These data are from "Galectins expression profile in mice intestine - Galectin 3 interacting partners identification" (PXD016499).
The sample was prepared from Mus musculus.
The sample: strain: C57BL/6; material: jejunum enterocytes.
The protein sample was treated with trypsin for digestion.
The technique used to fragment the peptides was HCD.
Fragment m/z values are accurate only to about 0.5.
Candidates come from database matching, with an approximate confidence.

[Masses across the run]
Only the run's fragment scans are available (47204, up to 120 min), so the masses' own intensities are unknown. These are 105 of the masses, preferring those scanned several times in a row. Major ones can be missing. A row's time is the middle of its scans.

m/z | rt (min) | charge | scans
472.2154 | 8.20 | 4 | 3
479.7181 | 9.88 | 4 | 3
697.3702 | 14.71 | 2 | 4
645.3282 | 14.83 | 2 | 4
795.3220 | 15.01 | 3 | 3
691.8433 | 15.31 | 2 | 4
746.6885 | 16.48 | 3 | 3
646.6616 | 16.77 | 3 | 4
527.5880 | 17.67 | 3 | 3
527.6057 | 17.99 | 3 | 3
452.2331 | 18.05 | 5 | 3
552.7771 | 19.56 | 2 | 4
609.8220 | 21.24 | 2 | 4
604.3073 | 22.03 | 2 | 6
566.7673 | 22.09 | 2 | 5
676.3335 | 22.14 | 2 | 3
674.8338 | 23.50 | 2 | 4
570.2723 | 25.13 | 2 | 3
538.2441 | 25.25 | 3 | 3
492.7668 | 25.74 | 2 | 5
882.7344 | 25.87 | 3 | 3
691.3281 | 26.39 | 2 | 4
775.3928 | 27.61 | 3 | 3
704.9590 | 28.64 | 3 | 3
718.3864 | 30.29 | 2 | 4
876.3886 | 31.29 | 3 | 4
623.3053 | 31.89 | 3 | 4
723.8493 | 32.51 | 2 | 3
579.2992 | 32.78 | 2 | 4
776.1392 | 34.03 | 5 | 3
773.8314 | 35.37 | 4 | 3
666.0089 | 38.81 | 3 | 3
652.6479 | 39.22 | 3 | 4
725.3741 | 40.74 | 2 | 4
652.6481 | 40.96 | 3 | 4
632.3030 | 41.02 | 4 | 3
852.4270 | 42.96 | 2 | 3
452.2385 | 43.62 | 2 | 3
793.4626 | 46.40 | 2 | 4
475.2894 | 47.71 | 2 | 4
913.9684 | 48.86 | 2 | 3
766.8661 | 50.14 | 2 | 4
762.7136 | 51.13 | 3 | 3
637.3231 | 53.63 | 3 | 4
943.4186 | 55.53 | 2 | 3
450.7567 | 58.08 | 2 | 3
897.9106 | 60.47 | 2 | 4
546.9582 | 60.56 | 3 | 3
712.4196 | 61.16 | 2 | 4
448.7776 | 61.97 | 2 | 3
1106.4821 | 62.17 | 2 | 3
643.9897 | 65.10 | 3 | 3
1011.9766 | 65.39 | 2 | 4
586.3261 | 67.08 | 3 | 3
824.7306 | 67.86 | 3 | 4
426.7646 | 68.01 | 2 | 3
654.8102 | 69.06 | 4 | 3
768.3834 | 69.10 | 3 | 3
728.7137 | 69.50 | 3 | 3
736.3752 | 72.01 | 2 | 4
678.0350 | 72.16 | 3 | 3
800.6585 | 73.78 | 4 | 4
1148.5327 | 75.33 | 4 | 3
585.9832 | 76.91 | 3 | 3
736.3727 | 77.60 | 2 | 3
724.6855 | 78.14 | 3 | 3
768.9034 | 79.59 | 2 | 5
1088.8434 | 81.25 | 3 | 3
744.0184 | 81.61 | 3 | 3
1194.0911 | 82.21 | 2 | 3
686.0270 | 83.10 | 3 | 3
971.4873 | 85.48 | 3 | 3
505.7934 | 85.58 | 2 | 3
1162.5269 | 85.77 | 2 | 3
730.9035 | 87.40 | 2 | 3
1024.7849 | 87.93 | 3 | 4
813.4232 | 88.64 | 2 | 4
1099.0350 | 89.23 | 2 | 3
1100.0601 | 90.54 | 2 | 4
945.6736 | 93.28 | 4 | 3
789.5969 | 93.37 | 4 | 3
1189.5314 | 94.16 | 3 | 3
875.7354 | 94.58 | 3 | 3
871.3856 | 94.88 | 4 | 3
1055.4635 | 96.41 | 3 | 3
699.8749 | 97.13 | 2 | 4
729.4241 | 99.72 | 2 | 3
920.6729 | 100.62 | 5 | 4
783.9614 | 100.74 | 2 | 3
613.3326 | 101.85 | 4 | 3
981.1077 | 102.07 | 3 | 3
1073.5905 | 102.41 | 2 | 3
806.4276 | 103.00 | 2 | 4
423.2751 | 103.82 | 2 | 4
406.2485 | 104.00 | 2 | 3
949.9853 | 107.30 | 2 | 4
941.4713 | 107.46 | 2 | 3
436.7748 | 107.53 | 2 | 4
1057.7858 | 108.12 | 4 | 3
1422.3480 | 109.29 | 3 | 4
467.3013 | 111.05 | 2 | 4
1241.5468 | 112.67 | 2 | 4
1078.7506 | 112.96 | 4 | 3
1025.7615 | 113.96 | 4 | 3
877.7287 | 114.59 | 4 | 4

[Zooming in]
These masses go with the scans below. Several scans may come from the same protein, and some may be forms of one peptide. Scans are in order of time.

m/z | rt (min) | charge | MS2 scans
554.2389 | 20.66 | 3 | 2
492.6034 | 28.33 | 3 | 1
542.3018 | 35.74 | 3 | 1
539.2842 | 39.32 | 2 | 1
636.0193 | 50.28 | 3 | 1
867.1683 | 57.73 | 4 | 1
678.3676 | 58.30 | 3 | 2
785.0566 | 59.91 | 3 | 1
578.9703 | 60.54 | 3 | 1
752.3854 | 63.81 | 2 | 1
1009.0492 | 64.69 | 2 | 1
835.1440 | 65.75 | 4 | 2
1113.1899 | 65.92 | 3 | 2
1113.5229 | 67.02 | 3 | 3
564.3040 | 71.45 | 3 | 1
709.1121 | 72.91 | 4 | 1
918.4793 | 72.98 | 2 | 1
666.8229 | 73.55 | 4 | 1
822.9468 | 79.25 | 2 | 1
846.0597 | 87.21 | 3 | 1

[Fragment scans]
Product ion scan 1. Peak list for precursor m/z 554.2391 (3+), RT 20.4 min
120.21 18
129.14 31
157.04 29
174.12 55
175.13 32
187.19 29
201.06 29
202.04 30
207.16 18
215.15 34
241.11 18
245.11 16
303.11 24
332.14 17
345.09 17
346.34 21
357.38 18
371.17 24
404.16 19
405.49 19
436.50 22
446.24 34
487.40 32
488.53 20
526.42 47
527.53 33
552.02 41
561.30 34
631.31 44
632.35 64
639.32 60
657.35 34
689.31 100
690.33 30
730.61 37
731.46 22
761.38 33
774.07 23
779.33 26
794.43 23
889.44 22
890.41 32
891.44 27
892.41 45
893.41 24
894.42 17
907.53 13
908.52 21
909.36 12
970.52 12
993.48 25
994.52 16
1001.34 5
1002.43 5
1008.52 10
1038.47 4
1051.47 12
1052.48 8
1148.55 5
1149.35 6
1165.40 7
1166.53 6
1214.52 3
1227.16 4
Peak identities: no ion series assigned
Top hit: no reliable match

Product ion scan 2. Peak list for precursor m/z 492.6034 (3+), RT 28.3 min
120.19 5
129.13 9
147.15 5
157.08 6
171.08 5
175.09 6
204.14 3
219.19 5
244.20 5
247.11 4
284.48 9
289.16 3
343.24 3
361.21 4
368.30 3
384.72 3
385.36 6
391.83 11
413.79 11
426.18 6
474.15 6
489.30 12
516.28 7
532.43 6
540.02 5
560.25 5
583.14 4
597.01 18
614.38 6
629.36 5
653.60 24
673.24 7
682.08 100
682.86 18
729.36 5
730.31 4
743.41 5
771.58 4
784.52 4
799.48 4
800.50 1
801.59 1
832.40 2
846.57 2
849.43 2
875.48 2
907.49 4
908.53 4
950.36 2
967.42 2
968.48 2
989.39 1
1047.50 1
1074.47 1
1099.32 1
Peak identities: y1 +R at 175.09; y2 +N at 289.16; y4 +SI at 489.30; y5 +A at 560.25; y8 +PSY at 907.49; y9++ +R at 532.43; y10++ +E at 597.01; y11++ +I at 653.60; y12++ +G at 682.08; b2 +LG at 171.08; y1-H2O at 157.08
Top hit: LGIERPSYASINR, probability 0.99
Protein: Tubulin alpha chain-like 3 (Tubal3, Q3UX10)

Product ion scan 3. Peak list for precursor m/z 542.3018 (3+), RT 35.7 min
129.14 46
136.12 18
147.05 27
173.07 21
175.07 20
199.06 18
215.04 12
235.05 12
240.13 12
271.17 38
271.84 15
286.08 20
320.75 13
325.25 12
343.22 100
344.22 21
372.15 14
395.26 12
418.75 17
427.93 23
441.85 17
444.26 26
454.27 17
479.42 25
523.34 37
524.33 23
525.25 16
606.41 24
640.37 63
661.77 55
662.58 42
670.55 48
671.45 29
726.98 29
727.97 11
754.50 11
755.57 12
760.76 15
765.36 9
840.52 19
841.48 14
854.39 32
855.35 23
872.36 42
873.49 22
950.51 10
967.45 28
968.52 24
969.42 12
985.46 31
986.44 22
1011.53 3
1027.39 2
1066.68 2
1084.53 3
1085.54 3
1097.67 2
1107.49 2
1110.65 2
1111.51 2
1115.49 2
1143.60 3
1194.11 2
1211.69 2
Peak identities: y1 +K at 147.05; y3 +PV at 343.22; y4 +T at 444.26; y5++ +P at 271.17; y6 +V at 640.37; y6++ at 320.75; y8 +SI at 840.52; y10 +EK at 1097.67; y11 +N at 1211.69; y11++ at 606.41; y12++ +Q at 670.55; y13++ +L at 726.98; y14++ +G at 755.57; b2 +DG at 173.07; b3 +L at 286.08; b8 at 872.36; b9 +I at 985.46; b10 +V at 1084.53; y1-H2O at 129.14; y3-H2O at 325.25; b8-H2O at 854.39; b9-H2O at 967.45; b8 isotope at 873.49; b9 isotope at 986.44; b10 isotope at 1085.54
Top hit: DGLQNEKSIVPTPVK, probability 0.99
Protein: Hydroxymethylglutaryl-CoA lyase, mitochondrial (Hmgcl, P38060)

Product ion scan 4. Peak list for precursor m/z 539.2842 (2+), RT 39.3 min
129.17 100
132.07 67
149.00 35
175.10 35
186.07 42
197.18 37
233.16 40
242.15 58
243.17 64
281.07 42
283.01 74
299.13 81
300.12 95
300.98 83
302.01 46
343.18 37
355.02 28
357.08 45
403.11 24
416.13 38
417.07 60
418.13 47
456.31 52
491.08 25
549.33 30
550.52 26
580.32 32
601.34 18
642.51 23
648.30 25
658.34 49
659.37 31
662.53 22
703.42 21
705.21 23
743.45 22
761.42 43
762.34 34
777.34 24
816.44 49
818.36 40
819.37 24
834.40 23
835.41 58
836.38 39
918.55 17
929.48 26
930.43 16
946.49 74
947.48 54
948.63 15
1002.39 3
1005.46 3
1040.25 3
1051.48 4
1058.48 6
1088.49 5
Peak identities: y1 +L at 132.07; y8 at 836.38; b2 +KI at 242.15; b3 +T at 343.18; b4 +I at 456.31; b6 +SD at 658.34; b7 +C at 761.42; b8 +G at 818.36; b9 +Q at 946.49; y3-H2O at 299.13; y4-NH3 at 403.11; b7-H2O at 743.45; b9-NH3 at 929.48; b9-NH3 isotope at 930.43; b9 isotope at 947.48
Top hit: KITISDCGQL, probability 0.90
Protein: Peptidyl-prolyl cis-trans isomerase A (Ppia, P17742)

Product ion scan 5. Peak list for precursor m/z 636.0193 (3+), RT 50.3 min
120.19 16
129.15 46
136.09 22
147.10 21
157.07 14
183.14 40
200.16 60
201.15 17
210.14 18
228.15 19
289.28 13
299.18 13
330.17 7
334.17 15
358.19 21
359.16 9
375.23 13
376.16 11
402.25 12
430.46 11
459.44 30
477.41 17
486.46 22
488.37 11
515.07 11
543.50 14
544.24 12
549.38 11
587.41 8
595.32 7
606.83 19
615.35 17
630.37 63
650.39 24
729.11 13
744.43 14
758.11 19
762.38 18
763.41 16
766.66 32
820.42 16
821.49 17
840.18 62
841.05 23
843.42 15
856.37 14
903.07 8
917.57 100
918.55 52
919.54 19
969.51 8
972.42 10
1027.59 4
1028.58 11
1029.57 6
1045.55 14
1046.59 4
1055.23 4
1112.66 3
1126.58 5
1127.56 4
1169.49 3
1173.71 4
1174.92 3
Peak identities: y1 +K at 147.10; y3 +VR at 402.25; b9 at 917.57; b9++ at 459.44; b11 +AG at 1045.55; y6-NH3 at 650.39; b11-H2O at 1027.59; b2 or y1-H2O at 129.15; b8-NH3 or y8-H2O at 843.42; precursor-H2O+++ at 630.37; immonium F at 120.19
Top hit: GAFFPRPSGAGPPAPPVRK, probability 0.99
Protein: Kinesin-like protein KIF26A (Kif26a, Q52KG5)

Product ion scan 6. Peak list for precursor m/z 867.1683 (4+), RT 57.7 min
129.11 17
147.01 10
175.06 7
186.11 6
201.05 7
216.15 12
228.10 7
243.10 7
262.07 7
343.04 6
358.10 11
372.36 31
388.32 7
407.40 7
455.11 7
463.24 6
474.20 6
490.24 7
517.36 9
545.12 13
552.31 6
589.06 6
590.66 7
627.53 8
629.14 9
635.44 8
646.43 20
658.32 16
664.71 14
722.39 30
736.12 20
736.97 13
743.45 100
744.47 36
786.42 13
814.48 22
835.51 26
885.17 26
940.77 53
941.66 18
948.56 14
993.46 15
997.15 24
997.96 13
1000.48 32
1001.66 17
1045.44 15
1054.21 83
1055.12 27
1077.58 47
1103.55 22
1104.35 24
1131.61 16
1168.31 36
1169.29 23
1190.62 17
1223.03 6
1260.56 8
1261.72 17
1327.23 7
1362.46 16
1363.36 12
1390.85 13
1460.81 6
Peak identities: y1 +R at 175.06; y2 +S at 262.07; y4 +DL at 490.24; y6 +GV at 646.43; y7 +P at 743.45; y7++ at 372.36; y8 +A at 814.48; y10 +DA at 1000.48; y11 +M at 1131.61; y12 +E at 1260.56; b2 +KN at 243.10; b17++ at 940.77; b18++ +I at 997.15; b19++ +N at 1054.21; b20++ +V at 1103.55; b20+++ at 736.12; b21++ +E at 1168.31; b24+++ +MDA at 885.17; b25++ +A at 1362.46; y7 isotope at 744.47; y10 isotope at 1001.66
Top hit: KNHEEEMNALRGQVGGEINVEMDAAPGVDLSR, probability 0.90
Protein: Keratin, type I cytoskeletal 17 (Krt17, Q9QWL7) (or a close relative), a common contaminant

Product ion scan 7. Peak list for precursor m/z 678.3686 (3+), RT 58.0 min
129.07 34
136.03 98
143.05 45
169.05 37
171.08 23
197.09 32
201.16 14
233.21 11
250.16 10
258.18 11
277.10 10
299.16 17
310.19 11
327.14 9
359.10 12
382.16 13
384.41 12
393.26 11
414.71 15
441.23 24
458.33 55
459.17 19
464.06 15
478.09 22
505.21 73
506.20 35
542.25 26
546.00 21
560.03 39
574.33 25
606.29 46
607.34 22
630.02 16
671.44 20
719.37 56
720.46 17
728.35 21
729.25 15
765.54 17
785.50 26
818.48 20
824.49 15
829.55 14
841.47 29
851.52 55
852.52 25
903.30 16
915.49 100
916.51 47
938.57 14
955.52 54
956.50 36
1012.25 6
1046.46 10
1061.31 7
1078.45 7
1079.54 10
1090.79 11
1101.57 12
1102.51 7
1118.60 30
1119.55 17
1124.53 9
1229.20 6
Peak identities: y4 at 505.21; y5 +T at 606.29; y6 +L at 719.37; y7 +V at 818.48; y8 +P at 915.49; y8++ at 458.33; y9 +Y at 1078.45; b2 +GI at 171.08; b3 +Q at 299.16; b5 +KF at 574.33; b6 +P at 671.44; b7 +G at 728.35; b8 +I at 841.47; b9 +N at 955.52; b10 +Y at 1118.60; b10++ at 560.03; y1-H2O at 129.07; y2-NH3 at 277.10; b8-NH3 at 824.49; b10-NH3 at 1101.57; a2 at 143.05; immonium Y at 136.03; y5 isotope at 607.34; y6 isotope at 720.46; y8 isotope at 916.51; b9 isotope at 956.50; b10-NH3 isotope at 1102.51; b10 isotope at 1119.55
Top hit: GIQKFPGINYPVLTPNM(+15.99)K, probability 0.99
Protein: Hydroxymethylglutaryl-CoA lyase, mitochondrial (Hmgcl, P38060)

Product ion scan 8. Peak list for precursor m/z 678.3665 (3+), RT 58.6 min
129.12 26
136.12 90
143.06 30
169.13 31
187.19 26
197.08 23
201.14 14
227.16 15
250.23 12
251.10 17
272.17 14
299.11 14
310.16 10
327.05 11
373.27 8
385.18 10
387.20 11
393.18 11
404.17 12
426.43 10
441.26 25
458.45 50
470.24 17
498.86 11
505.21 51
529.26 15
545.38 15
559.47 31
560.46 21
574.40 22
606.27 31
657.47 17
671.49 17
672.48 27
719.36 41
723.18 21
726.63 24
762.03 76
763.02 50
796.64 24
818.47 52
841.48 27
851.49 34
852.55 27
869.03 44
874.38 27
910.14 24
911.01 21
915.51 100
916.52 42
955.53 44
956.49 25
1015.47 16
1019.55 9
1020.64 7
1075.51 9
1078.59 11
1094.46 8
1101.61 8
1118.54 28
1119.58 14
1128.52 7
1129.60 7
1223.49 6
The same precursor as scan 7. Shared peaks include that scan's b10, y4, y5, y6, y7, y8, y8++ and y9.
Peak identities: y4 at 505.21; y5 +T at 606.27; y6 +L at 719.36; y7 +V at 818.47; y8 +P at 915.51; y8++ at 458.45; y9 +Y at 1078.59; b3 +GIQ at 299.11; b5 +KF at 574.40; b6 +P at 671.49; b8 +GI at 841.48; b9 +N at 955.53; b10 +Y at 1118.54; y1-H2O at 129.12; a2 at 143.06; precursor-H2O+++ at 672.48; immonium Y at 136.12; y8 isotope at 916.52; b9 isotope at 956.49; b10 isotope at 1119.58
Top hit: GIQKFPGINYPVLTPNM(+15.99)K, probability 0.99
Protein: Hydroxymethylglutaryl-CoA lyase, mitochondrial (Hmgcl, P38060)

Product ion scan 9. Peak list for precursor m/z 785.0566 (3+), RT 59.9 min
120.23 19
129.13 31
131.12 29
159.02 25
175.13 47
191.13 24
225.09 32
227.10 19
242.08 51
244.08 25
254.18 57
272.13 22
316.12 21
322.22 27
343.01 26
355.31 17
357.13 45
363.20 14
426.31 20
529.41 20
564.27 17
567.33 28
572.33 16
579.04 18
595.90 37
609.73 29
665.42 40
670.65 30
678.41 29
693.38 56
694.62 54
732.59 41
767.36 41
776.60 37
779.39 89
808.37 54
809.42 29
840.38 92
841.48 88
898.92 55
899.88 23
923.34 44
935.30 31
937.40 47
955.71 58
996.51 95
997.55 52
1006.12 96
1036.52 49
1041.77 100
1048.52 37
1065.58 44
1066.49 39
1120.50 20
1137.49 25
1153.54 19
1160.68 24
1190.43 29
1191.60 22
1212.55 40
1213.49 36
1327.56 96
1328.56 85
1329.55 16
Peak identities: y1 +R at 175.13; y6 at 693.38; y7 +F at 840.38; y9 +GV at 996.51; y10++ +H at 567.33; y11 +G at 1190.43; y11++ at 595.90; y16++ at 898.92; y17++ +L at 955.71; y18++ +T at 1006.12; y19++ +A at 1041.77; y20+++ +L at 732.59; b2 +GT at 159.02; b3 +L at 272.13; b10 at 1048.52; b3-H2O at 254.18; b5-H2O at 426.31; a2 at 131.12; a3 at 244.08; b4 or y3-H2O at 343.01; a6 or y5-NH3 at 529.41; precursor-H2O+++ at 779.39; immonium F at 120.23; y9 isotope at 997.55; y11 isotope at 1191.60
Top hit: GTLATLDKTFDGHGVFFANGER, probability 0.99
Protein: Cytochrome P450 2S1 (Cyp2s1, Q9DBX6)

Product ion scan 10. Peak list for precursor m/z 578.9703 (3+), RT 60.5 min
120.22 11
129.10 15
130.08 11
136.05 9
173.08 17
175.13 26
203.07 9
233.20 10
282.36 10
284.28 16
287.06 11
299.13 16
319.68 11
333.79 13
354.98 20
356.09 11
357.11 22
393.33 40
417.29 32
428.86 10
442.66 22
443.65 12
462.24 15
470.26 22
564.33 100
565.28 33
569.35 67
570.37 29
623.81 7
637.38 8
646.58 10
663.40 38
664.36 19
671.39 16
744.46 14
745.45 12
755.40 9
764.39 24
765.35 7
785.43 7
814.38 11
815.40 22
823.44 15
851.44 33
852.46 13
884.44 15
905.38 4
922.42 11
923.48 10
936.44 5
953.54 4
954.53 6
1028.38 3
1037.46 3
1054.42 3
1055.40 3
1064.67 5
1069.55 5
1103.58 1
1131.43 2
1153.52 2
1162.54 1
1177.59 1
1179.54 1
Peak identities: y1 +R at 175.13; y3 +IE at 417.29; y4 +F at 564.33; y5 +V at 663.40; y6 +T at 764.39; y7 +S at 851.44; y8 +A at 922.42; y8++ at 462.24; y9 +F at 1069.55; b4 at 470.26; b5 +V at 569.35; b6++ +P at 333.79; b8 +FA at 884.44; b8++ at 442.66; y2-NH3 at 287.06; b9-H2O at 953.54; b9-NH3 at 954.53; b11-H2O at 1153.52; a7 at 785.43; immonium F at 120.22; y4 isotope at 565.28; b5 isotope at 570.37; y5 isotope at 664.36; y6 isotope at 765.35; y7 isotope at 852.46
Top hit: GFHQVPFASTVFIER, probability 0.99
Protein: Glutamine--tRNA ligase (Qars1, Q8BML9)

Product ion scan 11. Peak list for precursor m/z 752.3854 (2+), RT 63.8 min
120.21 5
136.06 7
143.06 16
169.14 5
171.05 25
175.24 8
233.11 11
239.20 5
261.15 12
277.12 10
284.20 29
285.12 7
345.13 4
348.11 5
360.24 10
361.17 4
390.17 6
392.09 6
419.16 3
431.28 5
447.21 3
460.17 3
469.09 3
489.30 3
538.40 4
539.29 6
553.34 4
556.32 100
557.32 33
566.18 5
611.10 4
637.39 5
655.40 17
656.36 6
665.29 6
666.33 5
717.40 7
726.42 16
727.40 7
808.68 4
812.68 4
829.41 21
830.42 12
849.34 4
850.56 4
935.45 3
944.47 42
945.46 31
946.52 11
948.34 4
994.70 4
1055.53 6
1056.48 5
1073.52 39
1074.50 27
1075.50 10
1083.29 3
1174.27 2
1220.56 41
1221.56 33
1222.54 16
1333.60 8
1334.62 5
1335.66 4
Peak identities: y1 +R at 175.24; y3 +AN at 360.24; y5 +PV at 556.32; y6 +V at 655.40; y7 +A at 726.42; y8 +C at 829.41; y9 +D at 944.47; y10 +E at 1073.52; y11 +F at 1220.56; y12 +I at 1333.60; b2 +AV at 171.05; b3 +I at 284.20; b4 +F at 431.28; b8 at 849.34; b9 +V at 948.34; y5-H2O at 538.40; y5-NH3 at 539.29; y6-H2O at 637.39; y10-H2O at 1055.53; a2 at 143.06; immonium F at 120.21; y5 isotope at 557.32; y6 isotope at 656.36; y7 isotope at 727.40; y8 isotope at 830.42; y9 isotope at 945.46; y10 isotope at 1074.50; y11 isotope at 1221.56; y12 isotope at 1334.62
Top hit: AVIFEDCAVPVANR, probability 0.90
Protein: Isobutyryl-CoA dehydrogenase, mitochondrial (Acad8, Q9D7B6)

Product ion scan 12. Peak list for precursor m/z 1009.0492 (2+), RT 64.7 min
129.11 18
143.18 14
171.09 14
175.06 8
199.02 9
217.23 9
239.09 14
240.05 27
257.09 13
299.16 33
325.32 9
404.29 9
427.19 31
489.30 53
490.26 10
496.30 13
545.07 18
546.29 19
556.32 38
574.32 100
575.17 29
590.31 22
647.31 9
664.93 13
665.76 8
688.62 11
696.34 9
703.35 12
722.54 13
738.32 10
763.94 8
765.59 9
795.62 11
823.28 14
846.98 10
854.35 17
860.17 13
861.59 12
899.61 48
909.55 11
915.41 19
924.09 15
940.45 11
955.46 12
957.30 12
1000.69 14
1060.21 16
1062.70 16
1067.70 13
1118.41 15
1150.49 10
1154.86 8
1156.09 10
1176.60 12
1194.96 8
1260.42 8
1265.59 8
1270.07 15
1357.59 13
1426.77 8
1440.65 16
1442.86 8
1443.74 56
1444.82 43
Relative to scan 8, the neutral mass is about 15.99 Da lighter. The peaks in common include scan 8's b3, b5, b9 and b10. Moved by the same mass: that scan's y4 to 489.30, y5 to 590.31, y6 to 703.35, y8 to 899.61, y9 to 1062.70.
Peak identities: y4 at 489.30; y5 +T at 590.31; y6 +L at 703.35; y8 +PV at 899.61; y9 +Y at 1062.70; y10 +N at 1176.60; y13 +PGI at 1443.74; y13++ at 722.54; y15++ +KF at 860.17; y16++ +Q at 924.09; b2 +GI at 171.09; b3 +Q at 299.16; b4 +K at 427.19; b5 +F at 574.32; b9 at 955.46; b10 +Y at 1118.41; y1-H2O at 129.11; y13-NH3 at 1426.77; b5-H2O at 556.32; a2 at 143.18; a5 at 546.29; y4 isotope at 490.26; b5 isotope at 575.17; y13 isotope at 1444.82
Top hit: GIQKFPGINYPVLTPNMK, probability 0.99
Protein: Hydroxymethylglutaryl-CoA lyase, mitochondrial (Hmgcl, P38060)

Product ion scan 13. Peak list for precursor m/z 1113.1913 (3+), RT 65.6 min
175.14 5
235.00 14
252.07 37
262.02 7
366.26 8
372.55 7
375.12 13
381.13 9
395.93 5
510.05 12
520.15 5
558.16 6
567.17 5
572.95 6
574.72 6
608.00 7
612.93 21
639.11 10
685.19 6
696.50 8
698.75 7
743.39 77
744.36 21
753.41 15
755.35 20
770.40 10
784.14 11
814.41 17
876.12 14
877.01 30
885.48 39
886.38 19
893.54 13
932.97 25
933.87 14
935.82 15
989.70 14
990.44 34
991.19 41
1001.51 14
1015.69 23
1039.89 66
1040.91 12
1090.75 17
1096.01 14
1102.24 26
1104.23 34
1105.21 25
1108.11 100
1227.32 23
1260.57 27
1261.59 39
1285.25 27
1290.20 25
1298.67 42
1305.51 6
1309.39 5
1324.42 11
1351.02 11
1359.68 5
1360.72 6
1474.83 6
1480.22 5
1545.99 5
Against scan 6, this peptide measures about 128.09 Da lighter. The peaks in common include that scan's y1, y2, y7, y8 and y12. Shifted by that mass, divided by the ion's charge: scan 6's b18++ to 932.97 (b17++ here), b19++ to 990.44 (b18++ here), b20++ to 1039.89 (b19++ here), b21++ to 1104.23 (b20++ here).
Peak identities: y1 +R at 175.14; y2 +S at 262.02; y3 +L at 375.12; y7 at 743.39; y8 +A at 814.41; y9 +A at 885.48; y12 +EMD at 1260.57; y13 +V at 1359.68; b2 +NH at 252.07; b3 +E at 381.13; b4 +E at 510.05; b5 +E at 639.11; b6 +M at 770.40; b10++ at 612.93; b17++ at 932.97; b18++ +N at 990.44; b19++ +V at 1039.89; b20++ +E at 1104.23; b22++ +MD at 1227.32; b2-NH3 at 235.00; y7 isotope at 744.36; y9 isotope at 886.38
Top hit: NHEEEMNALRGQVGGEINVEMDAAPGVDLSR, probability 0.99
Protein: Keratin, type I cytoskeletal 17 (Krt17, Q9QWL7) (or a close relative), a common contaminant

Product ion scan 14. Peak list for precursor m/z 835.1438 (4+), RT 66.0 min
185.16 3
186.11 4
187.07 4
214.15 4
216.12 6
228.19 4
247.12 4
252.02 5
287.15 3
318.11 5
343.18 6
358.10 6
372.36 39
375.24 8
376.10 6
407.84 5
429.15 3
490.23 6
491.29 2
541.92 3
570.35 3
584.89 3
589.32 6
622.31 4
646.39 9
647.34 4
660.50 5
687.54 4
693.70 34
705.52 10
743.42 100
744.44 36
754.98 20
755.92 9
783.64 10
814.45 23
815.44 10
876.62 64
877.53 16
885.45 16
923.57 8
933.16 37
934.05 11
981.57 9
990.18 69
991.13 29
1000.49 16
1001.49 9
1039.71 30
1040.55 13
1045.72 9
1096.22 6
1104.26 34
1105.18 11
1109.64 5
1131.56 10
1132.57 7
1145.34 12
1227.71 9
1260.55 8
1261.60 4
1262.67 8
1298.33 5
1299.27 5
Same neutral mass as scan 13, at another charge and at about the same time. Shared peaks include scan 13's b18++, b19++, b20++, y3, y7, y8, y9 and y12.
Peak identities: y3 +LSR at 375.24; y4 +D at 490.23; y5 +V at 589.32; y6 +G at 646.39; y7 +P at 743.42; y7++ at 372.36; y8 +A at 814.45; y8++ at 407.84; y9 +A at 885.45; y10 +D at 1000.49; y11 +M at 1131.56; y12 +E at 1260.55; y24++ at 1227.71; b2 +NH at 252.02; b12++ at 705.52; b13++ +V at 754.98; b14++ +G at 783.64; b16++ +GE at 876.62; b17++ +I at 933.16; b18++ +N at 990.18; b19++ +V at 1039.71; b19+++ at 693.70; b20++ +E at 1104.26; b23++ +MDA at 1262.67; b24++ +A at 1298.33; y4 isotope at 491.29; y6 isotope at 647.34; y7 isotope at 744.44; y8 isotope at 815.44; y10 isotope at 1001.49; y11 isotope at 1132.57; y12 isotope at 1261.60
Top hit: NHEEEMNALRGQVGGEINVEMDAAPGVDLSR, probability 0.99
Protein: Keratin, type I cytoskeletal 17 (Krt17, Q9QWL7) (or a close relative), a common contaminant

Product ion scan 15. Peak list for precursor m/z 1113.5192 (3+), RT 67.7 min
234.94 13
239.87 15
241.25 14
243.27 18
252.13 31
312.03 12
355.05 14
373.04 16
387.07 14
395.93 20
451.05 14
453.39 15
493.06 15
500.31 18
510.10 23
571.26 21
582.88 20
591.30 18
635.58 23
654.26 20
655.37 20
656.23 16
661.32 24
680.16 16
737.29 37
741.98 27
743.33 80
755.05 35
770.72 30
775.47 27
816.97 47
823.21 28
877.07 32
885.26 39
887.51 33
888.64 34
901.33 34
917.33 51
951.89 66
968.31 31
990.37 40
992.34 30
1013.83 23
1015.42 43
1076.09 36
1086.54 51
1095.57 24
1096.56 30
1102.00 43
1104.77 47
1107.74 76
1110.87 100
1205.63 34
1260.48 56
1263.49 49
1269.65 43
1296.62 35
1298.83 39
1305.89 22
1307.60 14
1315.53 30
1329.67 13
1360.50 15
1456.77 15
Peak identities: y7 at 743.33; y12 at 1260.48; y13++ +V at 680.16; b2 +NH at 252.13; b4 +EE at 510.10; b16++ at 877.07; b18++ +IN at 990.37; b20++ +VE at 1104.77; b23++ +MDA at 1263.49; b24++ +A at 1298.83; y5-H2O at 571.26; b2-NH3 at 234.94; b4-NH3 at 493.06; b20-H2O++ at 1095.57; b7 or y9 at 885.26; precursor-H2O+++ at 1107.74
Top hit: NHEEEMN(+0.98)ALRGQVGGEINVEMDAAPGVDLSR, probability 0.40 / NHEEEMNALRGQVGGEIN(+0.98)VEMDAAPGVDLSR, probability 0.25 / NHEEEMNALRGQ(+0.98)VGGEINVEMDAAPGVDLSR, probability 0.10
Localization is not certain.
Protein: Keratin, type I cytoskeletal 17 (Krt17, Q9QWL7) (or a close relative), a common contaminant, if the peptide is right

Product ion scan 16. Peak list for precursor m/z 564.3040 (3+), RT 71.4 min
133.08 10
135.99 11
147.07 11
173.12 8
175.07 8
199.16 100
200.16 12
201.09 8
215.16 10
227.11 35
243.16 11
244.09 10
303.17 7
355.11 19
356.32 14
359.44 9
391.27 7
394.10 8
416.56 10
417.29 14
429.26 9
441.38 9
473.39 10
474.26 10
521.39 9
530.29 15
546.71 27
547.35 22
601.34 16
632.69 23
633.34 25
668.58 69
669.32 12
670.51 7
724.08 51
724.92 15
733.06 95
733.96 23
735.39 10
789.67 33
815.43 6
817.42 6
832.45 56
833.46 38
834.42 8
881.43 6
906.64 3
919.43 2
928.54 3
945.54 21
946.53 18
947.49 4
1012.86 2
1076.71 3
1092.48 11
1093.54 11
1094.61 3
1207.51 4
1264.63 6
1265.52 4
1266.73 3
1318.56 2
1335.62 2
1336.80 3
Peak identities: y1 +K at 147.07; y2 +R at 303.17; y3 +N at 417.29; y4 +L at 530.29; y5 +A at 601.34; y7 +CQ at 832.45; y8 +I at 945.54; y8++ at 473.39; y9 +F at 1092.48; y9++ at 546.71; y10 +D at 1207.51; y11 +G at 1264.63; y11++ at 632.69; y12 +A at 1335.62; y12++ at 668.58; y13++ +E at 733.06; y14++ +L at 789.67; b2 +LL at 227.11; y7-NH3 at 815.43; y8-NH3 at 928.54; y13-H2O++ at 724.08; a2 at 199.16; y7 isotope at 833.46; y11 isotope at 1265.52
Top hit: LLEAGDFICQALNRK, probability 0.90
Protein: Hydroxymethylglutaryl-CoA lyase, mitochondrial (Hmgcl, P38060)

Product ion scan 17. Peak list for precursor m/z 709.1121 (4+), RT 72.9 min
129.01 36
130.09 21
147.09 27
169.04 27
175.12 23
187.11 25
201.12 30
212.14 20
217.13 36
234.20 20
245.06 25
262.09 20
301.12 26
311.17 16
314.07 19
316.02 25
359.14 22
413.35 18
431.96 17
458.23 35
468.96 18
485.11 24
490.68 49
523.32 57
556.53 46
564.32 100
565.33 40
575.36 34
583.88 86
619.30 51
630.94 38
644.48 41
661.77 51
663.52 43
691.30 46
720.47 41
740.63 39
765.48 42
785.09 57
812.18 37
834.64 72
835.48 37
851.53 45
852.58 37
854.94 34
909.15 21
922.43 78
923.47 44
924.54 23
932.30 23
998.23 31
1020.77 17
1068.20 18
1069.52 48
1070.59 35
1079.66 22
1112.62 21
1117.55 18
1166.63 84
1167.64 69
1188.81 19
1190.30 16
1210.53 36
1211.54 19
Compared with scan 10, the neutral mass is about 1098.53 Da heavier. Shared peaks include that scan's y1, y4, y5, y7, y8 and y9.
Peak identities: y1 +R at 175.12; y4 +FIE at 564.32; y5 +V at 663.52; y7 +ST at 851.53; y8 +A at 922.43; y9 +F at 1069.52; y10 +P at 1166.63; y10++ at 583.88; y16++ at 932.30; y21++ at 1188.81; b3 +VPN at 311.17; b4 +F at 458.23; b14++ at 785.09; b15++ +V at 834.64; b18+++ +PFA at 661.77; a2 at 169.04; y4 isotope at 565.33; y8 isotope at 923.47; y9 isotope at 1070.59; y10 isotope at 1167.64
Top hit: VPNFPADETKGFHQVPFASTVFIER, probability 0.99
Protein: Glutamine--tRNA ligase (Qars1, Q8BML9)

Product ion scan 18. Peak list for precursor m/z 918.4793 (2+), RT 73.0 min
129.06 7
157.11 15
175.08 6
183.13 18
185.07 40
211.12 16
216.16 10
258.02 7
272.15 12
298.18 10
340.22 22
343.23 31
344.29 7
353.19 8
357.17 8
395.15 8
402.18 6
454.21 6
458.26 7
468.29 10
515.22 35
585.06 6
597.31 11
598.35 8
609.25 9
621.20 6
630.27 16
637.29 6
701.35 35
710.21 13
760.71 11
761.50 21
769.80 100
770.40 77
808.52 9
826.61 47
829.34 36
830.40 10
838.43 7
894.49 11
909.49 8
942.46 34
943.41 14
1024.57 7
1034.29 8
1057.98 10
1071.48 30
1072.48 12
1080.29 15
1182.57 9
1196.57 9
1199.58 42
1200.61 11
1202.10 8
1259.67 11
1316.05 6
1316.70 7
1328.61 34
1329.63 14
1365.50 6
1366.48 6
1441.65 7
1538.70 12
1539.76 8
Peak identities: y1 +R at 175.08; y2 +P at 272.15; y3 +A at 343.23; y4 +D at 458.26; y5 +G at 515.22; y6 +D at 630.27; y7 +A at 701.35; y8 +Q at 829.34; y9 +L at 942.46; y10 +E at 1071.48; y11 +Q at 1199.58; y12 +E at 1328.61; y13 +L at 1441.65; y14 +P at 1538.70; y14++ at 769.80; y15++ +L at 826.61; b2 +AL at 185.07; b3 +L at 298.18; b4 +P at 395.15; b6 +LE at 637.29; b8 +QE at 894.49; y11-NH3 at 1182.57; a2 or y1-H2O at 157.11; precursor-H2O++ at 909.49; y8 isotope at 830.40; y9 isotope at 943.41; y10 isotope at 1072.48; y11 isotope at 1200.61; y12 isotope at 1329.63; y14 isotope at 1539.76
Top hit: ALLPLEQELQADGDAPR, probability 0.99
Protein: Peroxisome biogenesis factor 10 (Pex10, B1AUE5)

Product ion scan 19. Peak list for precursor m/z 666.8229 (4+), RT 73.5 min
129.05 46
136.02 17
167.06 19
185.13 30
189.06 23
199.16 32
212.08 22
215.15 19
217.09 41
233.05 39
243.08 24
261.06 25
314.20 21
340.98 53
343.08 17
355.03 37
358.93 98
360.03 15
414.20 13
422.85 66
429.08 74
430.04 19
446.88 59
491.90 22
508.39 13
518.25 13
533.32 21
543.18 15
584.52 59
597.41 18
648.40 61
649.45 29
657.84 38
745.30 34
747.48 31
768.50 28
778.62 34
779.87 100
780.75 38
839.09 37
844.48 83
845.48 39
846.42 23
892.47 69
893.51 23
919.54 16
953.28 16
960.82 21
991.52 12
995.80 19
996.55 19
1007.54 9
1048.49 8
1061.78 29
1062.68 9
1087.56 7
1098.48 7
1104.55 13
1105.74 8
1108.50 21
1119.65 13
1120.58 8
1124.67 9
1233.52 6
Peak identities: y4 at 533.32; y5 +D at 648.40; y6 +V at 747.48; y7 +P at 844.48; y7++ at 422.85; y8 +F at 991.52; y9 +L at 1104.55; y10 +E at 1233.52; y15++ at 960.82; y17++ +MA at 1061.78; y19+++ +PN at 778.62; b2 +EM at 261.06; b4 +AP at 429.08; b4++ at 215.15; b5 +N at 543.18; b7 +MA at 745.30; y1-H2O at 129.05; y9-NH3 at 1087.56; b2-H2O at 243.08; b3-H2O at 314.20; a2 at 233.05; b4 isotope at 430.04; y5 isotope at 649.45; y7 isotope at 845.48; y9 isotope at 1105.74
Top hit: EMAPNMAEWDQKELFPVDVMRK, probability 0.99
Protein: Isobutyryl-CoA dehydrogenase, mitochondrial (Acad8, Q9D7B6)

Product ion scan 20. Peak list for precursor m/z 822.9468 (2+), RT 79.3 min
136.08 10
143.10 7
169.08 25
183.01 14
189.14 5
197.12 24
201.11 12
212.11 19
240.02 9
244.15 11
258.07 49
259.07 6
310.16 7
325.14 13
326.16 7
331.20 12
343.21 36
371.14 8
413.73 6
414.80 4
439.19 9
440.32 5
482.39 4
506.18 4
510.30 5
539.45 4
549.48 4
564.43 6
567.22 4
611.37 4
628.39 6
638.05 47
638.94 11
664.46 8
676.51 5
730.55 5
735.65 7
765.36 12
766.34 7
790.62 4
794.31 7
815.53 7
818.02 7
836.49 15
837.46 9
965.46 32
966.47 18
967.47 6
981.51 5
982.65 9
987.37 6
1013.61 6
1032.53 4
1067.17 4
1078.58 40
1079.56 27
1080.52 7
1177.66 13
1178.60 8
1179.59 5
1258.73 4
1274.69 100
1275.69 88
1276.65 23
Peak identities: y2 +PK at 244.15; y3 +S at 331.20; y6 +SFV at 664.46; y7 +T at 765.36; y8 +A at 836.49; y9 +E at 965.46; y10 +I at 1078.58; y11 +V at 1177.66; y12 +P at 1274.69; y12++ at 638.05; b2 +EA at 201.11; b3 +G at 258.07; b4 +L at 371.14; b6 +PV at 567.22; b10 at 981.51; b2-H2O at 183.01; b3-H2O at 240.02; a4 at 343.21; a6 at 539.45; y7 isotope at 766.34; y8 isotope at 837.46; y9 isotope at 966.47; y10 isotope at 1079.56; y11 isotope at 1178.60; y12 isotope at 1275.69
Top hit: EAGLPVIEATSFVSPK, probability 0.99
Protein: Hydroxymethylglutaryl-CoA lyase, mitochondrial (Hmgcl, P38060)

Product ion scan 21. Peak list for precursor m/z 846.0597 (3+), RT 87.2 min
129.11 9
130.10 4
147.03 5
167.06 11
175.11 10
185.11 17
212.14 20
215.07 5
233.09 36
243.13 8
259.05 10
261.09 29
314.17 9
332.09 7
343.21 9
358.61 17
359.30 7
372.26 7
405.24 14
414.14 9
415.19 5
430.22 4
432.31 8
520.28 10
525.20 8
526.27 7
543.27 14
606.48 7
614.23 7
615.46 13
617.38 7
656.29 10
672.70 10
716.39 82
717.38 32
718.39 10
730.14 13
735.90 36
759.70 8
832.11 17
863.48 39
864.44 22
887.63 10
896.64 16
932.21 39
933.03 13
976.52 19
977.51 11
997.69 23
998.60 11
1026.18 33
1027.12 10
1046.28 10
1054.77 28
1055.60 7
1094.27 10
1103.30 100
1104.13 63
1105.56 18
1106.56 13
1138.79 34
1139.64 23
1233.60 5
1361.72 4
Against scan 19, this peptide measures about 128.11 Da lighter. Shared peaks include that scan's b2, b4++ and b5. Moved by the same mass, divided by the ion's charge: scan 19's y4 to 405.24 (y3 here), y5 to 520.28 (y4 here), y7 to 716.39 (y6 here), y7++ to 358.61 (y6++ here), y8 to 863.48 (y7 here).
Peak identities: y1 +R at 175.11; y3 +VM at 405.24; y4 +D at 520.28; y6 +PV at 716.39; y6++ at 358.61; y7 +F at 863.48; y7++ at 432.31; y8 +L at 976.52; y9 +E at 1105.56; y10 +K at 1233.60; y10++ at 617.38; y11 +Q at 1361.72; y13++ +WD at 832.11; y14++ +E at 896.64; y15++ +A at 932.21; y16++ +M at 997.69; y17++ +N at 1054.77; y18++ +P at 1103.30; y18+++ at 735.90; y19++ +A at 1138.79; y19+++ at 759.70; b2 +EM at 261.09; b3 +A at 332.09; b4++ +P at 215.07; b5 +N at 543.27; y14-H2O++ at 887.63; y18-H2O++ at 1094.27; b2-H2O at 243.13; b3-H2O at 314.17; b5-H2O at 525.20; b6-H2O at 656.29; a2 at 233.09; y6 isotope at 717.38; y7 isotope at 864.44; y8 isotope at 977.51; y9 isotope at 1106.56
Top hit: EMAPNMAEWDQKELFPVDVMR, probability 0.99
Protein: Isobutyryl-CoA dehydrogenase, mitochondrial (Acad8, Q9D7B6)

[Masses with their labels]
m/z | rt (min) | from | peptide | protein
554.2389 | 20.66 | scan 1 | not assigned | -
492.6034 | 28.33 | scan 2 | LGIERPSYASINR | Tubal3
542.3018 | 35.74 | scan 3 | DGLQNEKSIVPTPVK | Hmgcl
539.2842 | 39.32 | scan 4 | KITISDCGQL | Ppia
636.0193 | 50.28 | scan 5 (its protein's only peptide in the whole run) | GAFFPRPSGAGPPAPPVRK | Kif26a (rests on one peptide)
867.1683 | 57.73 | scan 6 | KNHEEEMNALRGQVGGEINVEMDAAPGVDLSR | Krt17 (or a close relative), a contaminant
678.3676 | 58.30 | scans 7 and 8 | GIQKFPGINYPVLTPNM(+15.99)K | Hmgcl
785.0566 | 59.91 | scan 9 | GTLATLDKTFDGHGVFFANGER | Cyp2s1
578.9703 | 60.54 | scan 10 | GFHQVPFASTVFIER | Qars1
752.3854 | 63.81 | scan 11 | AVIFEDCAVPVANR | Acad8
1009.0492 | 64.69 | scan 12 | GIQKFPGINYPVLTPNMK | Hmgcl
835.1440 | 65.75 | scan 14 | NHEEEMNALRGQVGGEINVEMDAAPGVDLSR | Krt17 (or a close relative), a contaminant
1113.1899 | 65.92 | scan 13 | NHEEEMNALRGQVGGEINVEMDAAPGVDLSR | Krt17 (or a close relative), a contaminant
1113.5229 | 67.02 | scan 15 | NHEEEMN(+0.98)ALRGQVGGEINVEMDAAPGVDLSR (only a guess) | Krt17 (or a close relative), a contaminant, if the peptide is right
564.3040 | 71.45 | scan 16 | LLEAGDFICQALNRK | Hmgcl
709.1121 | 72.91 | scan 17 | VPNFPADETKGFHQVPFASTVFIER | Qars1
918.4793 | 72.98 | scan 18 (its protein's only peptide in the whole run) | ALLPLEQELQADGDAPR | Pex10 (rests on one peptide)
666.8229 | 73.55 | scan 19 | EMAPNMAEWDQKELFPVDVMRK | Acad8
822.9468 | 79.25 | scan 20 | EAGLPVIEATSFVSPK | Hmgcl
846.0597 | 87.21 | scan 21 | EMAPNMAEWDQKELFPVDVMR | Acad8

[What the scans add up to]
- Scans 3, 7, 8, 12, 16 and 20: 4 peptides of Hydroxymethylglutaryl-CoA lyase, mitochondrial (Hmgcl, P38060). These scans cover residues 42-56, 65-80, 94-111 and 299-313 of its 325 residues.
- Scans 6, 13 and 14: 2 peptides of Keratin, type I cytoskeletal 17 (Krt17, Q9QWL7), a common contaminant. These scans cover residues 220-251 of its 433 residues. Scan 15 may belong here too.
- Scans 10 and 17: 2 peptides of Glutamine--tRNA ligase (Qars1, Q8BML9). These scans cover residues 592-616 of its 775 residues.
- Scans 11, 19 and 21: 3 peptides of Isobutyryl-CoA dehydrogenase, mitochondrial (Acad8, Q9D7B6). These scans cover residues 57-78 and 243-256 of its 413 residues.